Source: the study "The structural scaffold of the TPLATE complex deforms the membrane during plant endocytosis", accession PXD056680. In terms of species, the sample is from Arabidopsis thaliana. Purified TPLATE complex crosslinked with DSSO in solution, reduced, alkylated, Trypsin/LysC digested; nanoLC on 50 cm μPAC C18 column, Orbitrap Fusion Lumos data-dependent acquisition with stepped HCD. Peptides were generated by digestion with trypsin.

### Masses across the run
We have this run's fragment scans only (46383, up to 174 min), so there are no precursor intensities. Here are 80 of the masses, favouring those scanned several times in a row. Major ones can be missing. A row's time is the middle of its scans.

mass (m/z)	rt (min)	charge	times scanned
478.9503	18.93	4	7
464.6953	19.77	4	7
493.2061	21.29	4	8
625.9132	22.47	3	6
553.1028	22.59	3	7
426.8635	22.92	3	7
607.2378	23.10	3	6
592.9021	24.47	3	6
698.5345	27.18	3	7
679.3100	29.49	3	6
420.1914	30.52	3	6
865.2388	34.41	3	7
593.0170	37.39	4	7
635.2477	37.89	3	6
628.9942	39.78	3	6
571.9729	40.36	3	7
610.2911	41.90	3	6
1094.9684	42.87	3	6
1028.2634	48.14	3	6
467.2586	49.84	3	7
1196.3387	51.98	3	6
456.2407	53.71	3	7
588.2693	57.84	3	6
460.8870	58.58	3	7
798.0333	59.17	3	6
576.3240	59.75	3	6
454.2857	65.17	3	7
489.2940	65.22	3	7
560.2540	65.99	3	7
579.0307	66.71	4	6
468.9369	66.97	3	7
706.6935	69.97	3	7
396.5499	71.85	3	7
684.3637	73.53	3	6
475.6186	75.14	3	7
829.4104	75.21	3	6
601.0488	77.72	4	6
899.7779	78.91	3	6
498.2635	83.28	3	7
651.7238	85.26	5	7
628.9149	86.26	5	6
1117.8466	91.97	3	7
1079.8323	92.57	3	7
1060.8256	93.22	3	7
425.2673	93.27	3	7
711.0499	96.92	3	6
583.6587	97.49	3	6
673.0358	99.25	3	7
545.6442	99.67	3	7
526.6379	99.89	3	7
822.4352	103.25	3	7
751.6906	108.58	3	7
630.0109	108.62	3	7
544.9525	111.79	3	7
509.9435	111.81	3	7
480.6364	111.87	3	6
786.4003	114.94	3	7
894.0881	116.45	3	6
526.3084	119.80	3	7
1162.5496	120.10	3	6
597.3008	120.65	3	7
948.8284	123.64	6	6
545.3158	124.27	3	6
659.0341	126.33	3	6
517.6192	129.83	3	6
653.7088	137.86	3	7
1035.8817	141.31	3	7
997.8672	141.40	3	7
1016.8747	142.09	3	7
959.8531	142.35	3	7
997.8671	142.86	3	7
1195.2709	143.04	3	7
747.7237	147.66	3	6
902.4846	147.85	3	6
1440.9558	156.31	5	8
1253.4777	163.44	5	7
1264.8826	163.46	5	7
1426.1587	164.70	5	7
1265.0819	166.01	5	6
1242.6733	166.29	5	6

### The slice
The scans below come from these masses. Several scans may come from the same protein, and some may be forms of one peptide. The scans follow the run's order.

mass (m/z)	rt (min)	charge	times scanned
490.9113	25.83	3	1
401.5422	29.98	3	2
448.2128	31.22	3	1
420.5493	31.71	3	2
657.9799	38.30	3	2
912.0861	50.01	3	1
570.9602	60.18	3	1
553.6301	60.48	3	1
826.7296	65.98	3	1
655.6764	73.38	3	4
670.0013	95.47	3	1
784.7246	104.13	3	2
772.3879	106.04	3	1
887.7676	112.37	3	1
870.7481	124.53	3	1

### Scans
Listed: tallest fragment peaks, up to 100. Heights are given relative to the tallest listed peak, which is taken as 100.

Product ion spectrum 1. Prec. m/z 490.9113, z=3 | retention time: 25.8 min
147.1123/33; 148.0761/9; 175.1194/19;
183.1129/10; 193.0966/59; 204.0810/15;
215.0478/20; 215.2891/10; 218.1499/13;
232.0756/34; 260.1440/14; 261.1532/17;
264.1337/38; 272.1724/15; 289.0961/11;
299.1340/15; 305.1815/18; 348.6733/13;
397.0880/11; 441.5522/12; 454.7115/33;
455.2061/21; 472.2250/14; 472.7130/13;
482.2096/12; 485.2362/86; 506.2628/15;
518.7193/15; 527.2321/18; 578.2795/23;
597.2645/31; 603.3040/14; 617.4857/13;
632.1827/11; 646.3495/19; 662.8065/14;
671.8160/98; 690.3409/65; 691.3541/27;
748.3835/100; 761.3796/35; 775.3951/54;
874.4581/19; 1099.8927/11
Interpreted peaks: 147.1123 -> y1 +K, 218.1499 -> y2 +A, 305.1815 -> y3 +S, 646.3495 -> y6 +NNL, 775.3951 -> y7 +E, 874.4581 -> y8 +V, 506.2628 -> y9^2 +H, 671.8160 -> y12^2 +SED, 597.2645 -> b5, 299.1340 -> b5^2, 348.6733 -> b6^2 +V, 527.2321 -> b9^2 +ENN, 662.8065 -> b12^2 +LSA, 518.7193 -> b9-NH3^2, 485.2362 -> p-NH3^3
Match: KSEDHVENNLSAK 99%

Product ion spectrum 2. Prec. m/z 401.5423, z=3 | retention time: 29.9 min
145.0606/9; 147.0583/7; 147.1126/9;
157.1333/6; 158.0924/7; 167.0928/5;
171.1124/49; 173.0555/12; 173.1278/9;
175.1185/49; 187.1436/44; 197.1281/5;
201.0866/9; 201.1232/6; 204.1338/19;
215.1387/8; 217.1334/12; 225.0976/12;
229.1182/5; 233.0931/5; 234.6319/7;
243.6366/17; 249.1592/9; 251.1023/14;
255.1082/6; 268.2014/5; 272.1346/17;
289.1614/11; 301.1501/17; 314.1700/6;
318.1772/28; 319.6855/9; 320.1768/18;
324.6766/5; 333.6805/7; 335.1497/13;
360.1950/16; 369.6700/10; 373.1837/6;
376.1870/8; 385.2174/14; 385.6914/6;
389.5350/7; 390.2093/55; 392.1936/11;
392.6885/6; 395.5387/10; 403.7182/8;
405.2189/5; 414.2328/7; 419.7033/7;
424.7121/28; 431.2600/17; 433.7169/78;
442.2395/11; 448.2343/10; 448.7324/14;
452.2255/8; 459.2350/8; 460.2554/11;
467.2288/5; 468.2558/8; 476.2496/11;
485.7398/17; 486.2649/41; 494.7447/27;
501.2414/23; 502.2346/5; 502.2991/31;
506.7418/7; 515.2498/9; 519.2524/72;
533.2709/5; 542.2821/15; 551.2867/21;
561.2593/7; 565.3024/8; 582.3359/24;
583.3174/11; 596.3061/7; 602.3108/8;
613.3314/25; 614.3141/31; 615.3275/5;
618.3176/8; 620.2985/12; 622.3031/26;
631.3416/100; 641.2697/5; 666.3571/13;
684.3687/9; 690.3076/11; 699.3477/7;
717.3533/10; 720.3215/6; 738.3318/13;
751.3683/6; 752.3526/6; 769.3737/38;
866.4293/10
Interpreted peaks: 175.1185 -> y1 +R, 289.1614 -> y2 +N, 390.2093 -> y3 +T, 519.2524 -> y4 +E, 620.2985 -> y5 +T, 717.3533 -> y6 +P, 494.7447 -> y8^2 +RD, 551.2867 -> y9^2 +L, 215.1387 -> b2 +TL, 486.2649 -> b4 +RD, 243.6366 -> b4^2, 583.3174 -> b5 +P, 684.3687 -> b6 +T, 158.0924 -> y1-NH3, 272.1346 -> y2-NH3, 373.1837 -> y3-NH3, 501.2414 -> y4-H2O, 699.3477 -> y6-H2O, 485.7398 -> y8-H2O^2, 542.2821 -> y9-H2O^2, 197.1281 -> b2-H2O, 468.2558 -> b4-H2O, 234.6319 -> b4-H2O^2, 565.3024 -> b5-H2O, 666.3571 -> b6-H2O, 333.6805 -> b6-H2O^2, 448.7324 -> b8-H2O^2, 187.1436 -> a2, 395.5387 -> p-H2O^3, 385.2174 -> int(LRD)
Match: TLRDPTETNR 99%

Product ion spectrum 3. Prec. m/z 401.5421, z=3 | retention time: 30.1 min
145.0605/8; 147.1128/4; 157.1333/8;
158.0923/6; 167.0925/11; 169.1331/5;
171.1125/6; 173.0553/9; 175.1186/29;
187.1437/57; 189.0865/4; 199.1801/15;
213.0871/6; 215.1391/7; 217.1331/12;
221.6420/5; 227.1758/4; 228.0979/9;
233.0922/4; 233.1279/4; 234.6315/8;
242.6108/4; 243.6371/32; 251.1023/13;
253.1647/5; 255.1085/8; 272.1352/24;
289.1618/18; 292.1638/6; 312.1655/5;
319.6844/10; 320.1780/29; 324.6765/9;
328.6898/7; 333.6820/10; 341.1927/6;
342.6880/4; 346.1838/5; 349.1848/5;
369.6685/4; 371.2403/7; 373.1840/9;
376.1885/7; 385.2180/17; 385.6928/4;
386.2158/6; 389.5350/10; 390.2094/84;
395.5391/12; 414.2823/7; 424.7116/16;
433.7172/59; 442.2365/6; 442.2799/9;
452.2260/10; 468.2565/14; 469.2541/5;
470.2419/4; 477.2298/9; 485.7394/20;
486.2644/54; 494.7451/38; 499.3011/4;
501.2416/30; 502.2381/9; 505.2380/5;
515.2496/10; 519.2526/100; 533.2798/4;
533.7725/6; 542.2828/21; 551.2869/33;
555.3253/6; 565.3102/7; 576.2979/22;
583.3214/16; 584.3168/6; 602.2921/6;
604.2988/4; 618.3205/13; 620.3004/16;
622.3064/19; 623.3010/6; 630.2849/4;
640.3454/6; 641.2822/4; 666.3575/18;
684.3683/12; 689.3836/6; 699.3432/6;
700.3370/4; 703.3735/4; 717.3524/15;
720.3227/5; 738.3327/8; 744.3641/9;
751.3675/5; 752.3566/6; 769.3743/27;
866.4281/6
Same precursor as scan 2 and at about the same time. The peaks in common include scan 2's y1, y2, y3, y4, y5, y6, y8^2 and y9^2.
Interpreted peaks: 175.1186 -> y1 +R, 289.1618 -> y2 +N, 390.2094 -> y3 +T, 519.2526 -> y4 +E, 620.3004 -> y5 +T, 717.3524 -> y6 +P, 494.7451 -> y8^2 +RD, 551.2869 -> y9^2 +L, 215.1391 -> b2 +TL, 371.2403 -> b3 +R, 486.2644 -> b4 +D, 243.6371 -> b4^2, 583.3214 -> b5 +P, 292.1638 -> b5^2, 684.3683 -> b6 +T, 342.6880 -> b6^2, 158.0923 -> y1-NH3, 272.1352 -> y2-NH3, 373.1840 -> y3-NH3, 501.2416 -> y4-H2O, 602.2921 -> y5-H2O, 699.3432 -> y6-H2O, 485.7394 -> y8-H2O^2, 542.2828 -> y9-H2O^2, 468.2565 -> b4-H2O, 234.6315 -> b4-H2O^2, 565.3102 -> b5-H2O, 666.3575 -> b6-H2O, 333.6820 -> b6-H2O^2, 187.1437 -> a2, 555.3253 -> a5, 395.5391 -> p-H2O^3, 213.0871 -> int(DP), 385.2180 -> int(LRD)
Match: TLRDPTETNR 99%

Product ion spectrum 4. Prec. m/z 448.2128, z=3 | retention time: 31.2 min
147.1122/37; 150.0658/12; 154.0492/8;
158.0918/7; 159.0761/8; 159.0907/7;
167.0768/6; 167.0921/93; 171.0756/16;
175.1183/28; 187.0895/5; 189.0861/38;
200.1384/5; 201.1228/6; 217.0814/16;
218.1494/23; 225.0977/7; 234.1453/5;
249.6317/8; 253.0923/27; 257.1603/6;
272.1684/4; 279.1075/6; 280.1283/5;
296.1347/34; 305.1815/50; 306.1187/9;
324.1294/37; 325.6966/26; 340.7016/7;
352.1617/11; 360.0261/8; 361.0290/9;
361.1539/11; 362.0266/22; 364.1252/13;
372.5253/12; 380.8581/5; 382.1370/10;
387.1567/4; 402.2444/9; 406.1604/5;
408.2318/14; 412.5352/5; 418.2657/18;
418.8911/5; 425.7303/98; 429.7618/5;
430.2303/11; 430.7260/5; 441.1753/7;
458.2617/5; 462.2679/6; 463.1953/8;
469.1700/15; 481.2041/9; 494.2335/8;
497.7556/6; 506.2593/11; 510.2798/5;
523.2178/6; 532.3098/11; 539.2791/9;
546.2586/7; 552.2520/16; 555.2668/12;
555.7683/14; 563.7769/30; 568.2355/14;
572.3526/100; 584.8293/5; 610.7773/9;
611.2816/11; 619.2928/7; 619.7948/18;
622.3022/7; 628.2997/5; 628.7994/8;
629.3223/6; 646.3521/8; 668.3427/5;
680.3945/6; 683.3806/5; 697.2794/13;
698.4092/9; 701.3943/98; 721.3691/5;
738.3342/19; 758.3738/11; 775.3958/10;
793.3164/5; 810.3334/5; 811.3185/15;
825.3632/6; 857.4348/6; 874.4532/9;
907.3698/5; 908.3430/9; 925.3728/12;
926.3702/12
Against scan 1, the neutral mass is about 128.10 Da lighter. Shared peaks include that scan's y1, y2, y3, y6, y7, y8 and y9^2. Moved by the same mass: scan 1's b5 to 469.1700 (b4 here).
Interpreted peaks: 147.1122 -> y1 +K, 218.1494 -> y2 +A, 305.1815 -> y3 +S, 418.2657 -> y4 +L, 532.3098 -> y5 +N, 646.3521 -> y6 +N, 775.3958 -> y7 +E, 874.4532 -> y8 +V, 506.2593 -> y9^2 +H, 563.7769 -> y10^2 +D, 628.2997 -> y11^2 +E, 217.0814 -> b2 +SE, 469.1700 -> b4 +DH, 568.2355 -> b5 +V, 697.2794 -> b6 +E, 811.3185 -> b7 +N, 406.1604 -> b7^2, 925.3728 -> b8 +N, 200.1384 -> y2-H2O, 201.1228 -> y2-NH3, 629.3223 -> y6-NH3, 758.3738 -> y7-NH3, 857.4348 -> y8-NH3, 497.7556 -> y9-NH3^2, 555.2668 -> y10-NH3^2, 619.2928 -> y11-H2O^2, 619.7948 -> y11-NH3^2, 793.3164 -> b7-H2O, 908.3430 -> b8-NH3, 189.0861 -> a2, 441.1753 -> a4, 352.1617 -> int(DHV), 364.1252 -> int(EDH-H2O), 382.1370 -> int(EDH), 481.2041 -> int(EDHV), 555.7683 -> y10-NH3^2 13C, 926.3702 -> b8 13C
Match: SEDHVENNLSAK 99%

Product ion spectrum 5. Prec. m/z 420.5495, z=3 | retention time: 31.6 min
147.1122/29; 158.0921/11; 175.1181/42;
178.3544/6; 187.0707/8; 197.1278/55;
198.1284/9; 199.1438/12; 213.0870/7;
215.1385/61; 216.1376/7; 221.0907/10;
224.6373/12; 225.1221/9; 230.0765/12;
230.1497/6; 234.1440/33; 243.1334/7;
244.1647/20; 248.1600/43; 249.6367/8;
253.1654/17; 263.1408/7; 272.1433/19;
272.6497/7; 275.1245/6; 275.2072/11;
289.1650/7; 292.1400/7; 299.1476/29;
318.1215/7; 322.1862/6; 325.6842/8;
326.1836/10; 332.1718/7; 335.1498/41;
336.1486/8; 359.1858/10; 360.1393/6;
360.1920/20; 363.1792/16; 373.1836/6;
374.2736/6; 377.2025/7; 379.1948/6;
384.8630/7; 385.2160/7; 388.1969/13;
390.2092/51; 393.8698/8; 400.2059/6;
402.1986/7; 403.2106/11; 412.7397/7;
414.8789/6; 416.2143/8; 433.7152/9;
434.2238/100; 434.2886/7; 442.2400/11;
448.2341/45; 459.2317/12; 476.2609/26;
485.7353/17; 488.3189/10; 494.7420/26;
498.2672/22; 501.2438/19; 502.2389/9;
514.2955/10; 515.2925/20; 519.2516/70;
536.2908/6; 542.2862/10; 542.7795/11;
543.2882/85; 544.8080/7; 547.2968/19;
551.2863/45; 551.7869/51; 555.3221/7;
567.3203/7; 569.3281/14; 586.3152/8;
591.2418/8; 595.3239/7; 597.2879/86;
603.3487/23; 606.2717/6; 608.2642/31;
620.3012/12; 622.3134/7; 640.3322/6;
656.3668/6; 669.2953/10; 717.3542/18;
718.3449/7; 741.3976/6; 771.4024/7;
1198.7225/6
Compared with scan 2, the neutral mass is about 57.02 Da heavier. Recurring here: scan 2's y1, y2, y3, y4, y5, y6, y8^2 and y9^2. Shifted by that mass, divided by the ion's charge: that scan's b4 to 543.2882, b4^2 to 272.1433, b5 to 640.3322, b6 to 741.3976.
Interpreted peaks: 175.1181 -> y1 +R, 289.1650 -> y2 +N, 390.2092 -> y3 +T, 519.2516 -> y4 +E, 620.3012 -> y5 +T, 717.3542 -> y6 +P, 359.1858 -> y6^2, 494.7420 -> y8^2 +RD, 551.2863 -> y9^2 +L, 543.2882 -> b4, 272.1433 -> b4^2, 640.3322 -> b5 +P, 741.3976 -> b6 +T, 158.0921 -> y1-NH3, 373.1836 -> y3-NH3, 501.2438 -> y4-H2O, 485.7353 -> y8-H2O^2, 542.2862 -> y9-H2O^2, 542.7795 -> y9-NH3^2, 263.1408 -> b4-H2O^2, 244.1647 -> a2, 515.2925 -> a4, 414.8789 -> p-NH3^3, 385.2160 -> int(LRD), 551.7869 -> y9^2 13C
Match: (+57.02)-TLRDPTETNR 85%

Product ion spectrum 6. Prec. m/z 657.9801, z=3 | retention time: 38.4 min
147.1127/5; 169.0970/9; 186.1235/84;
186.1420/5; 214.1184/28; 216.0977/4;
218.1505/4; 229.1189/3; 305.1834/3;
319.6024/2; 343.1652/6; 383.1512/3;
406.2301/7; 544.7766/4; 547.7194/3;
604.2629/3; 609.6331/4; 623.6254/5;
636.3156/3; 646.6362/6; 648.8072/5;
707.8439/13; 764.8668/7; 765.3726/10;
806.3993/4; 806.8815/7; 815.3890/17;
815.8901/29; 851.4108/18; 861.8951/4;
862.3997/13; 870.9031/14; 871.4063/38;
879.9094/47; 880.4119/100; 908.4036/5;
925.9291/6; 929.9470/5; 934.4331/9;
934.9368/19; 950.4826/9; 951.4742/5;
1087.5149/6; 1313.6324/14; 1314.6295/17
Interpreted peaks: 147.1127 -> y1 +K, 218.1505 -> y2 +A, 305.1834 -> y3 +S, 406.2301 -> y4 +T, 636.3156 -> y6 +TE, 851.4108 -> y8 +SQ, 950.4826 -> y9 +V, 1313.6324 -> y12 +PEH, 707.8439 -> y13^2 +T, 764.8668 -> y14^2 +N, 815.3890 -> y15^2 +T, 879.9094 -> y16^2 +E, 214.1184 -> b2 +NV, 343.1652 -> b3 +E, 648.8072 -> y12-NH3^2, 806.8815 -> y15-NH3^2, 870.9031 -> y16-H2O^2, 186.1235 -> a2, 216.0977 -> int(TN), 229.1189 -> int(VE), 765.3726 -> y14^2 13C, 815.8901 -> y15^2 13C, 1314.6295 -> y12 13C
Match: NVETNTPEHVSQTETSAK 99%

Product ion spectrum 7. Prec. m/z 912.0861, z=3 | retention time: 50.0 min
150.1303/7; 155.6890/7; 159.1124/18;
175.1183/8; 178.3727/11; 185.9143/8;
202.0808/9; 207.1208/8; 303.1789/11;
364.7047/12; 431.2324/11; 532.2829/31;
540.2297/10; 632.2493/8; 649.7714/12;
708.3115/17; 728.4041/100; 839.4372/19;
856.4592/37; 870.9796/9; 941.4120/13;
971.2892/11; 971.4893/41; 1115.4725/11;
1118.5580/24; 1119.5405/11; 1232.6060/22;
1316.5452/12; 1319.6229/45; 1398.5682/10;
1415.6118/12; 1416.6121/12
Interpreted peaks: 175.1183 -> y1 +R, 303.1789 -> y2 +Q, 431.2324 -> y3 +Q, 532.2829 -> y4 +T, 728.4041 -> y6 +PV, 364.7047 -> y6^2, 856.4592 -> y7 +Q, 971.4893 -> y8 +D, 1118.5580 -> y9 +F, 1232.6060 -> y10 +N, 1319.6229 -> y11 +S, 941.4120 -> b10, 1115.4725 -> b12 +SS, 1316.5452 -> b14 +SN, 1415.6118 -> b15 +V, 708.3115 -> b15^2, 839.4372 -> y7-NH3, 649.7714 -> b14-H2O^2, 1398.5682 -> b15-NH3, 159.1124 -> a2, 202.0808 -> int(SN), 1416.6121 -> b15 13C
Match: SVSGHGTSNNSSSNVSNFDQPVTQQR 99%

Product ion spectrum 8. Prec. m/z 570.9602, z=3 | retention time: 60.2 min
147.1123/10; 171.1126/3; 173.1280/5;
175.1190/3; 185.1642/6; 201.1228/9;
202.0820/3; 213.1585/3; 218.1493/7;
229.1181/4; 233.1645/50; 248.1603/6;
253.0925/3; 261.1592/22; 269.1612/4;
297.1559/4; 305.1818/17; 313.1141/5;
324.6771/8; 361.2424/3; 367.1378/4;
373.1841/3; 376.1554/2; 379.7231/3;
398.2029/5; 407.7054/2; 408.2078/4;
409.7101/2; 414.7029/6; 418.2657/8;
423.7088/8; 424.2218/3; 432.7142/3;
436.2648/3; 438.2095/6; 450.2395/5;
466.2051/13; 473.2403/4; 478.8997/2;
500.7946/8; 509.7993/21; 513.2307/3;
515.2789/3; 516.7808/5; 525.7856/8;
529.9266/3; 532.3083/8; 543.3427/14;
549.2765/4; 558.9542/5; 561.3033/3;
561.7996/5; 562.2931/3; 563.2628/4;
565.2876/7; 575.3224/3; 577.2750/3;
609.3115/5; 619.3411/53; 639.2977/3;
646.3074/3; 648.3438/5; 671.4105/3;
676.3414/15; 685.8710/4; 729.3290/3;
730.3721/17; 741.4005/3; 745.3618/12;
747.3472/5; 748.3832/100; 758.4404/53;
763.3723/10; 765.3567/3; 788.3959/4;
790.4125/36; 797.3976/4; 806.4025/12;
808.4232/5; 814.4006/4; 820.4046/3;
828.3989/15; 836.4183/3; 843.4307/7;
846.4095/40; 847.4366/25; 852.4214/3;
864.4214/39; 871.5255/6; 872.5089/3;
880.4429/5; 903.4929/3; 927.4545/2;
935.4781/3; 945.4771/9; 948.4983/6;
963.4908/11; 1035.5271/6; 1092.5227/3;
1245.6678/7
Interpreted peaks: 147.1123 -> y1 +K, 218.1493 -> y2 +A, 305.1818 -> y3 +S, 418.2657 -> y4 +L, 532.3083 -> y5 +N, 619.3411 -> y6 +S, 748.3832 -> y7 +E, 948.4983 -> y9 +TV, 1035.5271 -> y10 +S, 1245.6678 -> y12 +PI, 806.4025 -> y15^2 +NDH, 466.2051 -> b4, 563.2628 -> b5 +P, 676.3414 -> b6 +I, 763.3723 -> b7 +S, 864.4214 -> b8 +T, 432.7142 -> b8^2, 963.4908 -> b9 +V, 1092.5227 -> b10 +E, 201.1228 -> y2-NH3, 515.2789 -> y5-NH3, 730.3721 -> y7-H2O, 797.3976 -> y15-H2O^2, 745.3618 -> b7-H2O, 373.1841 -> b7-H2O^2, 846.4095 -> b8-H2O, 423.7088 -> b8-H2O^2, 945.4771 -> b9-H2O, 473.2403 -> b9-H2O^2, 438.2095 -> a4, 648.3438 -> a6, 565.2876 -> p-NH3^3, 202.0820 -> int(SN), 229.1181 -> int(VE), 253.0925 -> int(DH), 367.1378 -> int(NDH)
Match: VNDHPISTVESNLSAK 99%

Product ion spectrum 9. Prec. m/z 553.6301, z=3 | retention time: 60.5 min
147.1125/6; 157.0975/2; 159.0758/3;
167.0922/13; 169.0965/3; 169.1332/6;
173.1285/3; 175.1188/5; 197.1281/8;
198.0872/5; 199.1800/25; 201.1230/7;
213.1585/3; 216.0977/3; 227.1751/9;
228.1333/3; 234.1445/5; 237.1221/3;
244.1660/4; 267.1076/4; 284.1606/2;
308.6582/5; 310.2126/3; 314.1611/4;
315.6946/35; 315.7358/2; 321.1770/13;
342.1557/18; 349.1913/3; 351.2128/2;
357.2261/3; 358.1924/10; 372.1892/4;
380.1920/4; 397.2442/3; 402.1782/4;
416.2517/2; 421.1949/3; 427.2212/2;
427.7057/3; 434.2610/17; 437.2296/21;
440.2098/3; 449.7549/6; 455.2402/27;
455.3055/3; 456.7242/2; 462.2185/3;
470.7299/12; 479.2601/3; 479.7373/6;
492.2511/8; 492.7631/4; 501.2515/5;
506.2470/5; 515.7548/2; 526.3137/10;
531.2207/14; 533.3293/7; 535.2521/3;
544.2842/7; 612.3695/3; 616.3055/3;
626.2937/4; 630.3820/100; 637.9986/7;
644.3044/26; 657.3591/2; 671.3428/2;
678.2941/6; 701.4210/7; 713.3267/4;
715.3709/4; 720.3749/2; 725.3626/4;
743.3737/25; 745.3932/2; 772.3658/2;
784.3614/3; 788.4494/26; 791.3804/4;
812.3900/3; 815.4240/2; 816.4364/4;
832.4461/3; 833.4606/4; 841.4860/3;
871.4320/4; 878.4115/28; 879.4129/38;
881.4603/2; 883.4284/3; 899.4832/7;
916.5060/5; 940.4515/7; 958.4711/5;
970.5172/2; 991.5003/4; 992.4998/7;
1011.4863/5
Interpreted peaks: 147.1125 -> y1 +K, 234.1445 -> y2 +S, 321.1770 -> y3 +S, 434.2610 -> y4 +I, 533.3293 -> y5 +V, 630.3820 -> y6 +P, 315.6946 -> y6^2, 701.4210 -> y7 +A, 351.2128 -> y7^2, 788.4494 -> y8 +S, 916.5060 -> y9 +Q, 402.1782 -> b3 +TYH, 531.2207 -> b4 +E, 644.3044 -> b5 +L, 743.3737 -> b6 +V, 372.1892 -> b6^2, 871.4320 -> b7 +Q, 958.4711 -> b8 +S, 479.7373 -> b8^2, 416.2517 -> y4-H2O, 612.3695 -> y6-H2O, 899.4832 -> y9-NH3, 449.7549 -> y9-H2O^2, 626.2937 -> b5-H2O, 725.3626 -> b6-H2O, 427.7057 -> b7-NH3^2, 940.4515 -> b8-H2O, 470.7299 -> b8-H2O^2, 1011.4863 -> b9-H2O, 506.2470 -> b9-H2O^2, 237.1221 -> a2, 616.3055 -> a5, 159.0758 -> int(SA), 169.0965 -> int(AP), 169.1332 -> int(PV-CO), 173.1285 -> int(IS-CO), 197.1281 -> int(PV), 198.0872 -> int(QS-H2O), 201.1230 -> int(IS), 213.1585 -> int(LV), 216.0977 -> int(QS), 228.1333 -> int(VQ), 267.1076 -> int(HE), 310.2126 -> int(PVI), 380.1920 -> int(HEL), 397.2442 -> int(PVIS), 479.2601 -> int(HELV)
Match: TYHELVQSAPVISSK 99%

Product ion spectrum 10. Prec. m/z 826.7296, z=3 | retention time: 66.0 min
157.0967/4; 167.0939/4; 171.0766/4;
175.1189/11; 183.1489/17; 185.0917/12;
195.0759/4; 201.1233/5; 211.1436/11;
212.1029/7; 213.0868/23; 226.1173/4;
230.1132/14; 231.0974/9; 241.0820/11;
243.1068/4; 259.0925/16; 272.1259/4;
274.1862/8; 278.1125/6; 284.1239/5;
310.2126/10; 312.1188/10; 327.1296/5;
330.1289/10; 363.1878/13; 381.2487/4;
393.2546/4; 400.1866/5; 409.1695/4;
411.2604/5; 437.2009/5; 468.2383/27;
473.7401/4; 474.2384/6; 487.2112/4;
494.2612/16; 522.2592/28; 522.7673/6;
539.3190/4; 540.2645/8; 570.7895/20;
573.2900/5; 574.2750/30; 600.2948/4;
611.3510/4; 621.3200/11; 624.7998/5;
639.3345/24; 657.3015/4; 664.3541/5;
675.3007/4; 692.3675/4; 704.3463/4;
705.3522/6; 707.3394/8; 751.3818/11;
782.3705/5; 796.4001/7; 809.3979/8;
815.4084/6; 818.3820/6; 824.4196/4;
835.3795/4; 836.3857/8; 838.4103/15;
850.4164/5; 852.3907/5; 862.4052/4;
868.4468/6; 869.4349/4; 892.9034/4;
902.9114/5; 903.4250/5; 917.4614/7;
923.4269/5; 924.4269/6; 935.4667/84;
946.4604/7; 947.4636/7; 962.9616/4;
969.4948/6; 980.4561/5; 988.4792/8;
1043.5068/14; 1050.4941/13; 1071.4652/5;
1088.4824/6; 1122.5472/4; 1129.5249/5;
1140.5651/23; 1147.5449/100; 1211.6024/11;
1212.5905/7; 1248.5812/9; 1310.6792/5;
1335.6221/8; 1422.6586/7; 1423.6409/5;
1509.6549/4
Interpreted peaks: 363.1878 -> y3 +SEK, 664.3541 -> y6 +STL, 751.3818 -> y7 +S, 838.4103 -> y8 +S, 935.4667 -> y9 +P, 468.2383 -> y9^2, 1050.4941 -> y10 +D, 1147.5449 -> y11 +P, 574.2750 -> y11^2, 1248.5812 -> y12 +T, 624.7998 -> y12^2, 1335.6221 -> y13 +S, 1422.6586 -> y14 +S, 259.0925 -> b2 +EE, 330.1289 -> b3 +A, 540.2645 -> b5 +PI, 639.3345 -> b6 +V, 868.4468 -> b8 +TQ, 969.4948 -> b9 +T, 917.4614 -> y9-H2O, 1129.5249 -> y11-H2O, 241.0820 -> b2-H2O, 312.1188 -> b3-H2O, 409.1695 -> b4-H2O, 522.2592 -> b5-H2O, 621.3200 -> b6-H2O, 231.0974 -> a2, 157.0967 -> int(PS-CO), 183.1489 -> int(PI-CO), 185.0917 -> int(PS), 201.1233 -> int(VT), 211.1436 -> int(PI), 212.1029 -> int(TQ-H2O), 213.0868 -> int(PD), 230.1132 -> int(TQ), 272.1259 -> int(PSS), 310.2126 -> int(PIV), 381.2487 -> int(APIV), 411.2604 -> int(PIVT), 539.3190 -> int(PIVTQ), 573.2900 -> int(PSSSTL)
Match: EEAPIVTQTSSSTPDPSSSTLSEK 99%

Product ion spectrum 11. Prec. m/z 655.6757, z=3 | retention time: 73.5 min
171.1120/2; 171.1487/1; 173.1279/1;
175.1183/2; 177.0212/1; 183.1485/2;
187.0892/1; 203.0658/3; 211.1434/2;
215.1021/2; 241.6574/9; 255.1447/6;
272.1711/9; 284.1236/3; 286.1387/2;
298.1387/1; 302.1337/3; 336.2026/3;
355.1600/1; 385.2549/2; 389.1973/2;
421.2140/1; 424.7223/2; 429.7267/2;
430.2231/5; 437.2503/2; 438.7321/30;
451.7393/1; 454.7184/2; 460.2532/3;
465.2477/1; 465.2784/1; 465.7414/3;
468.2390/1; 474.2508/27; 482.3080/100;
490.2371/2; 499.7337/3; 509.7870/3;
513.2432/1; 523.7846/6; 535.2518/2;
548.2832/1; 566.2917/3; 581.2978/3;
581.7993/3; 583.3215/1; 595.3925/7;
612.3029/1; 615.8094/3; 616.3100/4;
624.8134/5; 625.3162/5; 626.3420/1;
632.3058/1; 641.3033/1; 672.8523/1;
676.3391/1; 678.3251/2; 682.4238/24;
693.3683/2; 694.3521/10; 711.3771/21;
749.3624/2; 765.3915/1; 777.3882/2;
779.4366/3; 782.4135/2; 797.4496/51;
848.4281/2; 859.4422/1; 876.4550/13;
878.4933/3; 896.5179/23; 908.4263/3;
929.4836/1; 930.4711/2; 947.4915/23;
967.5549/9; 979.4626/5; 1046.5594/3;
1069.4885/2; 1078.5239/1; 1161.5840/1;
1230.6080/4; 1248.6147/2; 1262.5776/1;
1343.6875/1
Interpreted peaks: no ion series assigned
Match: not identified

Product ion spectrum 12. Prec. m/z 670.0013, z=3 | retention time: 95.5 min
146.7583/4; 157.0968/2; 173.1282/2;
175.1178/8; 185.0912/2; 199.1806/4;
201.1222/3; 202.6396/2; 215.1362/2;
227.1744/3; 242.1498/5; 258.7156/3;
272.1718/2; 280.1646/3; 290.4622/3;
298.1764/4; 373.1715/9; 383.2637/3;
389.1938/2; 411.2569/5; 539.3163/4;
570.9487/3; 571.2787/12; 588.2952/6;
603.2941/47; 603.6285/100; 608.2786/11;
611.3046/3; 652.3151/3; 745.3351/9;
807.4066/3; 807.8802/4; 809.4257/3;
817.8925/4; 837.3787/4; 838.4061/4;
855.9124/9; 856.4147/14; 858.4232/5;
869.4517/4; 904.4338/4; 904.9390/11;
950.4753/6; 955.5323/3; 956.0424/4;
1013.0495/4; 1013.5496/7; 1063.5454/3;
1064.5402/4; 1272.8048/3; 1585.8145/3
Interpreted peaks: 175.1178 -> y1 +R, 608.2786 -> y5, 745.3351 -> y6 +H, 373.1715 -> y6^2, 858.4232 -> y7 +L, 855.9124 -> y15^2, 904.4338 -> y16^2 +P, 603.2941 -> y16^3, 201.1222 -> b2 +LS, 298.1764 -> b3 +P, 280.1646 -> b3-H2O, 173.1282 -> a2, 603.6285 -> y16^3 13C, 856.4147 -> y15^2 13C
Match: LSPPGNNLDELLHGNFDR 90%

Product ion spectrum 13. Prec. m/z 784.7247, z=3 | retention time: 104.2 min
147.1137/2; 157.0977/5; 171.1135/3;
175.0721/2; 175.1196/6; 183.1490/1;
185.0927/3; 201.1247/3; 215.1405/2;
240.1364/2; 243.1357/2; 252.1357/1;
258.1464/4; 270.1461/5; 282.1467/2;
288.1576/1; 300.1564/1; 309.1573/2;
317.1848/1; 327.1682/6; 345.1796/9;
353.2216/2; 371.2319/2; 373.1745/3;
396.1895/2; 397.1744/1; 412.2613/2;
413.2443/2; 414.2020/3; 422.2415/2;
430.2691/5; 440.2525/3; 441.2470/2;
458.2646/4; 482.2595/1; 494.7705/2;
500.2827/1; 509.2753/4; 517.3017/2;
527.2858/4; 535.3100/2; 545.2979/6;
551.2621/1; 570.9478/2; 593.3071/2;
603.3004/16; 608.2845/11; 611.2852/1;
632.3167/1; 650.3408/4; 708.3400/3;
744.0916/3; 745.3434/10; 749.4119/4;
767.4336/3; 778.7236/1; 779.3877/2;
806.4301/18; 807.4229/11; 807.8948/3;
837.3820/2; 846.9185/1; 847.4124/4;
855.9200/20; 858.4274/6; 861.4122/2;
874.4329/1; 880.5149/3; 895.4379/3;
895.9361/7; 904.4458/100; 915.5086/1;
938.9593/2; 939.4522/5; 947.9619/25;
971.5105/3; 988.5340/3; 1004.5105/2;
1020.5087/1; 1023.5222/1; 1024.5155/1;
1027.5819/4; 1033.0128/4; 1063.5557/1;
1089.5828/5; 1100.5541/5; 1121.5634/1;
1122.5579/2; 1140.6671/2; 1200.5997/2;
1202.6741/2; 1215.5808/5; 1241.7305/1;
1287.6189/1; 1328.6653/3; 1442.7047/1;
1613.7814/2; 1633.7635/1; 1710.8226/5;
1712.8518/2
Against scan 12, this peptide measures about 344.17 Da heavier. Recurring here: scan 12's y1, y5, y6, y6^2, y7, y15^2 and y16^2. Shifted by that mass: that scan's b2 to 545.2979 (b6 here).
Interpreted peaks: 175.1196 -> y1 +R, 551.2621 -> y4 +NFD, 608.2845 -> y5 +G, 745.3434 -> y6 +H, 373.1745 -> y6^2, 858.4274 -> y7 +L, 971.5105 -> y8 +L, 1100.5541 -> y9 +E, 1215.5808 -> y10 +D, 1328.6653 -> y11 +L, 1442.7047 -> y12 +N, 1613.7814 -> y14 +GN, 1710.8226 -> y15 +P, 855.9200 -> y15^2, 904.4458 -> y16^2 +P, 947.9619 -> y17^2 +S, 1004.5105 -> y18^2 +L, 1033.0128 -> y19^2 +G, 175.0721 -> b2 +SS, 288.1576 -> b3 +L, 345.1796 -> b4 +G, 458.2646 -> b5 +L, 545.2979 -> b6 +S, 1024.5155 -> b11, 846.9185 -> y15-H2O^2, 847.4124 -> y15-NH3^2, 895.4379 -> y16-H2O^2, 895.9361 -> y16-NH3^2, 938.9593 -> y17-H2O^2, 939.4522 -> y17-NH3^2, 270.1461 -> b3-H2O, 327.1682 -> b4-H2O, 440.2525 -> b5-H2O, 527.2858 -> b6-H2O, 317.1848 -> a4, 430.2691 -> a5, 517.3017 -> a6, 778.7236 -> p-H2O^3, 157.0977 -> int(SP-CO), 171.1135 -> int(LG), 185.0927 -> int(SP), 201.1247 -> int(SL), 215.1405 -> int(EL-CO), 240.1364 -> int(SLG-H2O), 243.1357 -> int(EL), 252.1357 -> int(PPG), 258.1464 -> int(SLG), 282.1467 -> int(SPP), 371.2319 -> int(SLGL), 593.3071 -> int(PPGNNL), 611.2852 -> int(PGNNLD)
Match: SSLGLSPPGNNLDELLHGNFDR 99%

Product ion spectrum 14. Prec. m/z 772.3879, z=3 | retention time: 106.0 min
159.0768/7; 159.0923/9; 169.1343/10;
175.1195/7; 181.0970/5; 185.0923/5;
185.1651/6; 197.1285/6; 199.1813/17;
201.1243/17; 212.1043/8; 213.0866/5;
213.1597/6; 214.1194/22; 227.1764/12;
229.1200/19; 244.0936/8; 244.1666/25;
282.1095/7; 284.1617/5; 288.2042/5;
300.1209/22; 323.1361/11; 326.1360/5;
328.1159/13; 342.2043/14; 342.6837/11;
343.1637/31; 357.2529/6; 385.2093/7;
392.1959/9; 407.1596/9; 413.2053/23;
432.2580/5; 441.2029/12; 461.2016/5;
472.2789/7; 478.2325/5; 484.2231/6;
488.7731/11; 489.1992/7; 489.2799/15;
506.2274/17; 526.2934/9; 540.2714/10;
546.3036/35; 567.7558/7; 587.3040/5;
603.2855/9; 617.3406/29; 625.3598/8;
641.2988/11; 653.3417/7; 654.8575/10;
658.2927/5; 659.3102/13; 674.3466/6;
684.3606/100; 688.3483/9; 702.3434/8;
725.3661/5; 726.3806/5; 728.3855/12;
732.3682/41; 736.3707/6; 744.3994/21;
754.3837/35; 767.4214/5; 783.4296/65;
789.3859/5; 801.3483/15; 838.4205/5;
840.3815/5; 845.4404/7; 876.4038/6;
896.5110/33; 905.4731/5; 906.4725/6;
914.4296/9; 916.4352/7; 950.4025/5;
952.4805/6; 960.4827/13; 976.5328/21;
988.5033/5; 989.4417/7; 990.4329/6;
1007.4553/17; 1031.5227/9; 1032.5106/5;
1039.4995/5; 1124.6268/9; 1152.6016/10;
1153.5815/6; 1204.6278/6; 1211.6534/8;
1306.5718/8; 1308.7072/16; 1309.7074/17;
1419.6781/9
Interpreted peaks: 244.1666 -> y2 +PK, 357.2529 -> y3 +L, 472.2789 -> y4 +D, 587.3040 -> y5 +D, 684.3606 -> y6 +P, 342.6837 -> y6^2, 783.4296 -> y7 +V, 896.5110 -> y8 +I, 1124.6268 -> y10 +DL, 1211.6534 -> y11 +S, 1308.7072 -> y12 +P, 654.8575 -> y12^2, 905.4731 -> y17^2, 214.1194 -> b2 +VN, 343.1637 -> b3 +E, 506.2274 -> b4 +Y, 603.2855 -> b5 +P, 702.3434 -> b6 +V, 789.3859 -> b7 +S, 876.4038 -> b8 +S, 1007.4553 -> b9 +M, 1306.5718 -> b12 +PSD, 326.1360 -> b3-NH3, 489.1992 -> b4-NH3, 989.4417 -> b9-H2O, 990.4329 -> b9-NH3, 478.2325 -> a4, 282.1095 -> int(PSD-H2O), 284.1617 -> int(PVS), 300.1209 -> int(PSD), 328.1159 -> int(PDD), 342.2043 -> int(DLI), 407.1596 -> int(NEY), 413.2053 -> int(PSDL), 441.2029 -> int(PDDL), 526.2934 -> int(PSDLI), 625.3598 -> int(PSDLIV), 1309.7074 -> y12 13C
Match: VNEYPVSSMPSDLIVPDDLPK 99%

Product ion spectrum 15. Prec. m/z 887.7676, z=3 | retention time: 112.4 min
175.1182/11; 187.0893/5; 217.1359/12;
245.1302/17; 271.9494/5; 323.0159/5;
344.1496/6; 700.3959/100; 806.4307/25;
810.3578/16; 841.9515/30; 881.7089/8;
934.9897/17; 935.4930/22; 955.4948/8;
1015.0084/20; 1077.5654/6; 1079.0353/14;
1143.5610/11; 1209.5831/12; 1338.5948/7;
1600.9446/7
Interpreted peaks: 175.1182 -> y1 +R, 700.3959 -> y12^2, 806.4307 -> y14^2 +PD, 841.9515 -> y15^2 +A, 934.9897 -> y16^2 +W, 1015.0084 -> y17^2 +C(+57.02), 1079.0353 -> y18^2 +Q, 1143.5610 -> y19^2 +E, 245.1302 -> b2 +ML, 217.1359 -> a2, 935.4930 -> y16^2 13C
Match: MLMEQC(+57.02)WAPDPFVRPAFPEIAR 90%

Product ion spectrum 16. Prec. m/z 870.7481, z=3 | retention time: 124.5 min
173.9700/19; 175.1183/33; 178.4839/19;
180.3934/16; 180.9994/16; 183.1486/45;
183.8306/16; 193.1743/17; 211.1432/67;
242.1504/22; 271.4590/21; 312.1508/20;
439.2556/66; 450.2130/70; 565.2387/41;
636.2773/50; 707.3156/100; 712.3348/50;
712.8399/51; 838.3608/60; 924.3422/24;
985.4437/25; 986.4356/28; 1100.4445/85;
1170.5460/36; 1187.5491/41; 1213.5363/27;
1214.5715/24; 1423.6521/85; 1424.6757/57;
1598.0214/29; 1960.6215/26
Interpreted peaks: 175.1183 -> y1 +R, 450.2130 -> y4 +SGM, 565.2387 -> y5 +D, 636.2773 -> y6 +A, 707.3156 -> y7 +A, 838.3608 -> y8 +M, 1100.4445 -> y10 +DF, 1213.5363 -> y11 +I, 1423.6521 -> y13 +PL, 712.3348 -> y13^2, 1187.5491 -> b13, 1170.5460 -> b13-NH3, 183.1486 -> int(PL-CO), 211.1432 -> int(PL), 439.2556 -> int(PLID), 712.8399 -> y13^2 13C
Match: GAESTDATLNAGVPLIDFMAADSGMR 90%

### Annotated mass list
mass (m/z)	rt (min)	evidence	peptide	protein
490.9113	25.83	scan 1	KSEDHVENNLSAK	RAF24
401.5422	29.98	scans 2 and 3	TLRDPTETNR	a variant or close relative of RAF24
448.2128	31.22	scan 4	SEDHVENNLSAK	RAF24
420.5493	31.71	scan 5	(+57.02)-TLRDPTETNR	a variant or close relative of RAF24
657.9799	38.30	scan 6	NVETNTPEHVSQTETSAK	RAF24
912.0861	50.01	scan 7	SVSGHGTSNNSSSNVSNFDQPVTQQR	RAF24
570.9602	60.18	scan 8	VNDHPISTVESNLSAK	RAF24
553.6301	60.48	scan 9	TYHELVQSAPVISSK	RAF24
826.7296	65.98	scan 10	EEAPIVTQTSSSTPDPSSSTLSEK	RAF24
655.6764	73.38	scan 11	not assigned	-
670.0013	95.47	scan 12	LSPPGNNLDELLHGNFDR	RAF24
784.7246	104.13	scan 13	SSLGLSPPGNNLDELLHGNFDR	RAF24
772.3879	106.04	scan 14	VNEYPVSSMPSDLIVPDDLPK	RAF24
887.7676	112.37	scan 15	MLMEQC(+57.02)WAPDPFVRPAFPEIAR	RAF24
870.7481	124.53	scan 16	GAESTDATLNAGVPLIDFMAADSGMR	RAF24

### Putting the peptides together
- Scans 1, 2, 3, 4, 5, 6, 7, 8, 9, 10, 12, 13, 14, 15 and 16: 13 peptides of RAF-like serine/threonine-protein kinase 24 (RAF24, O64768) or of its close relatives.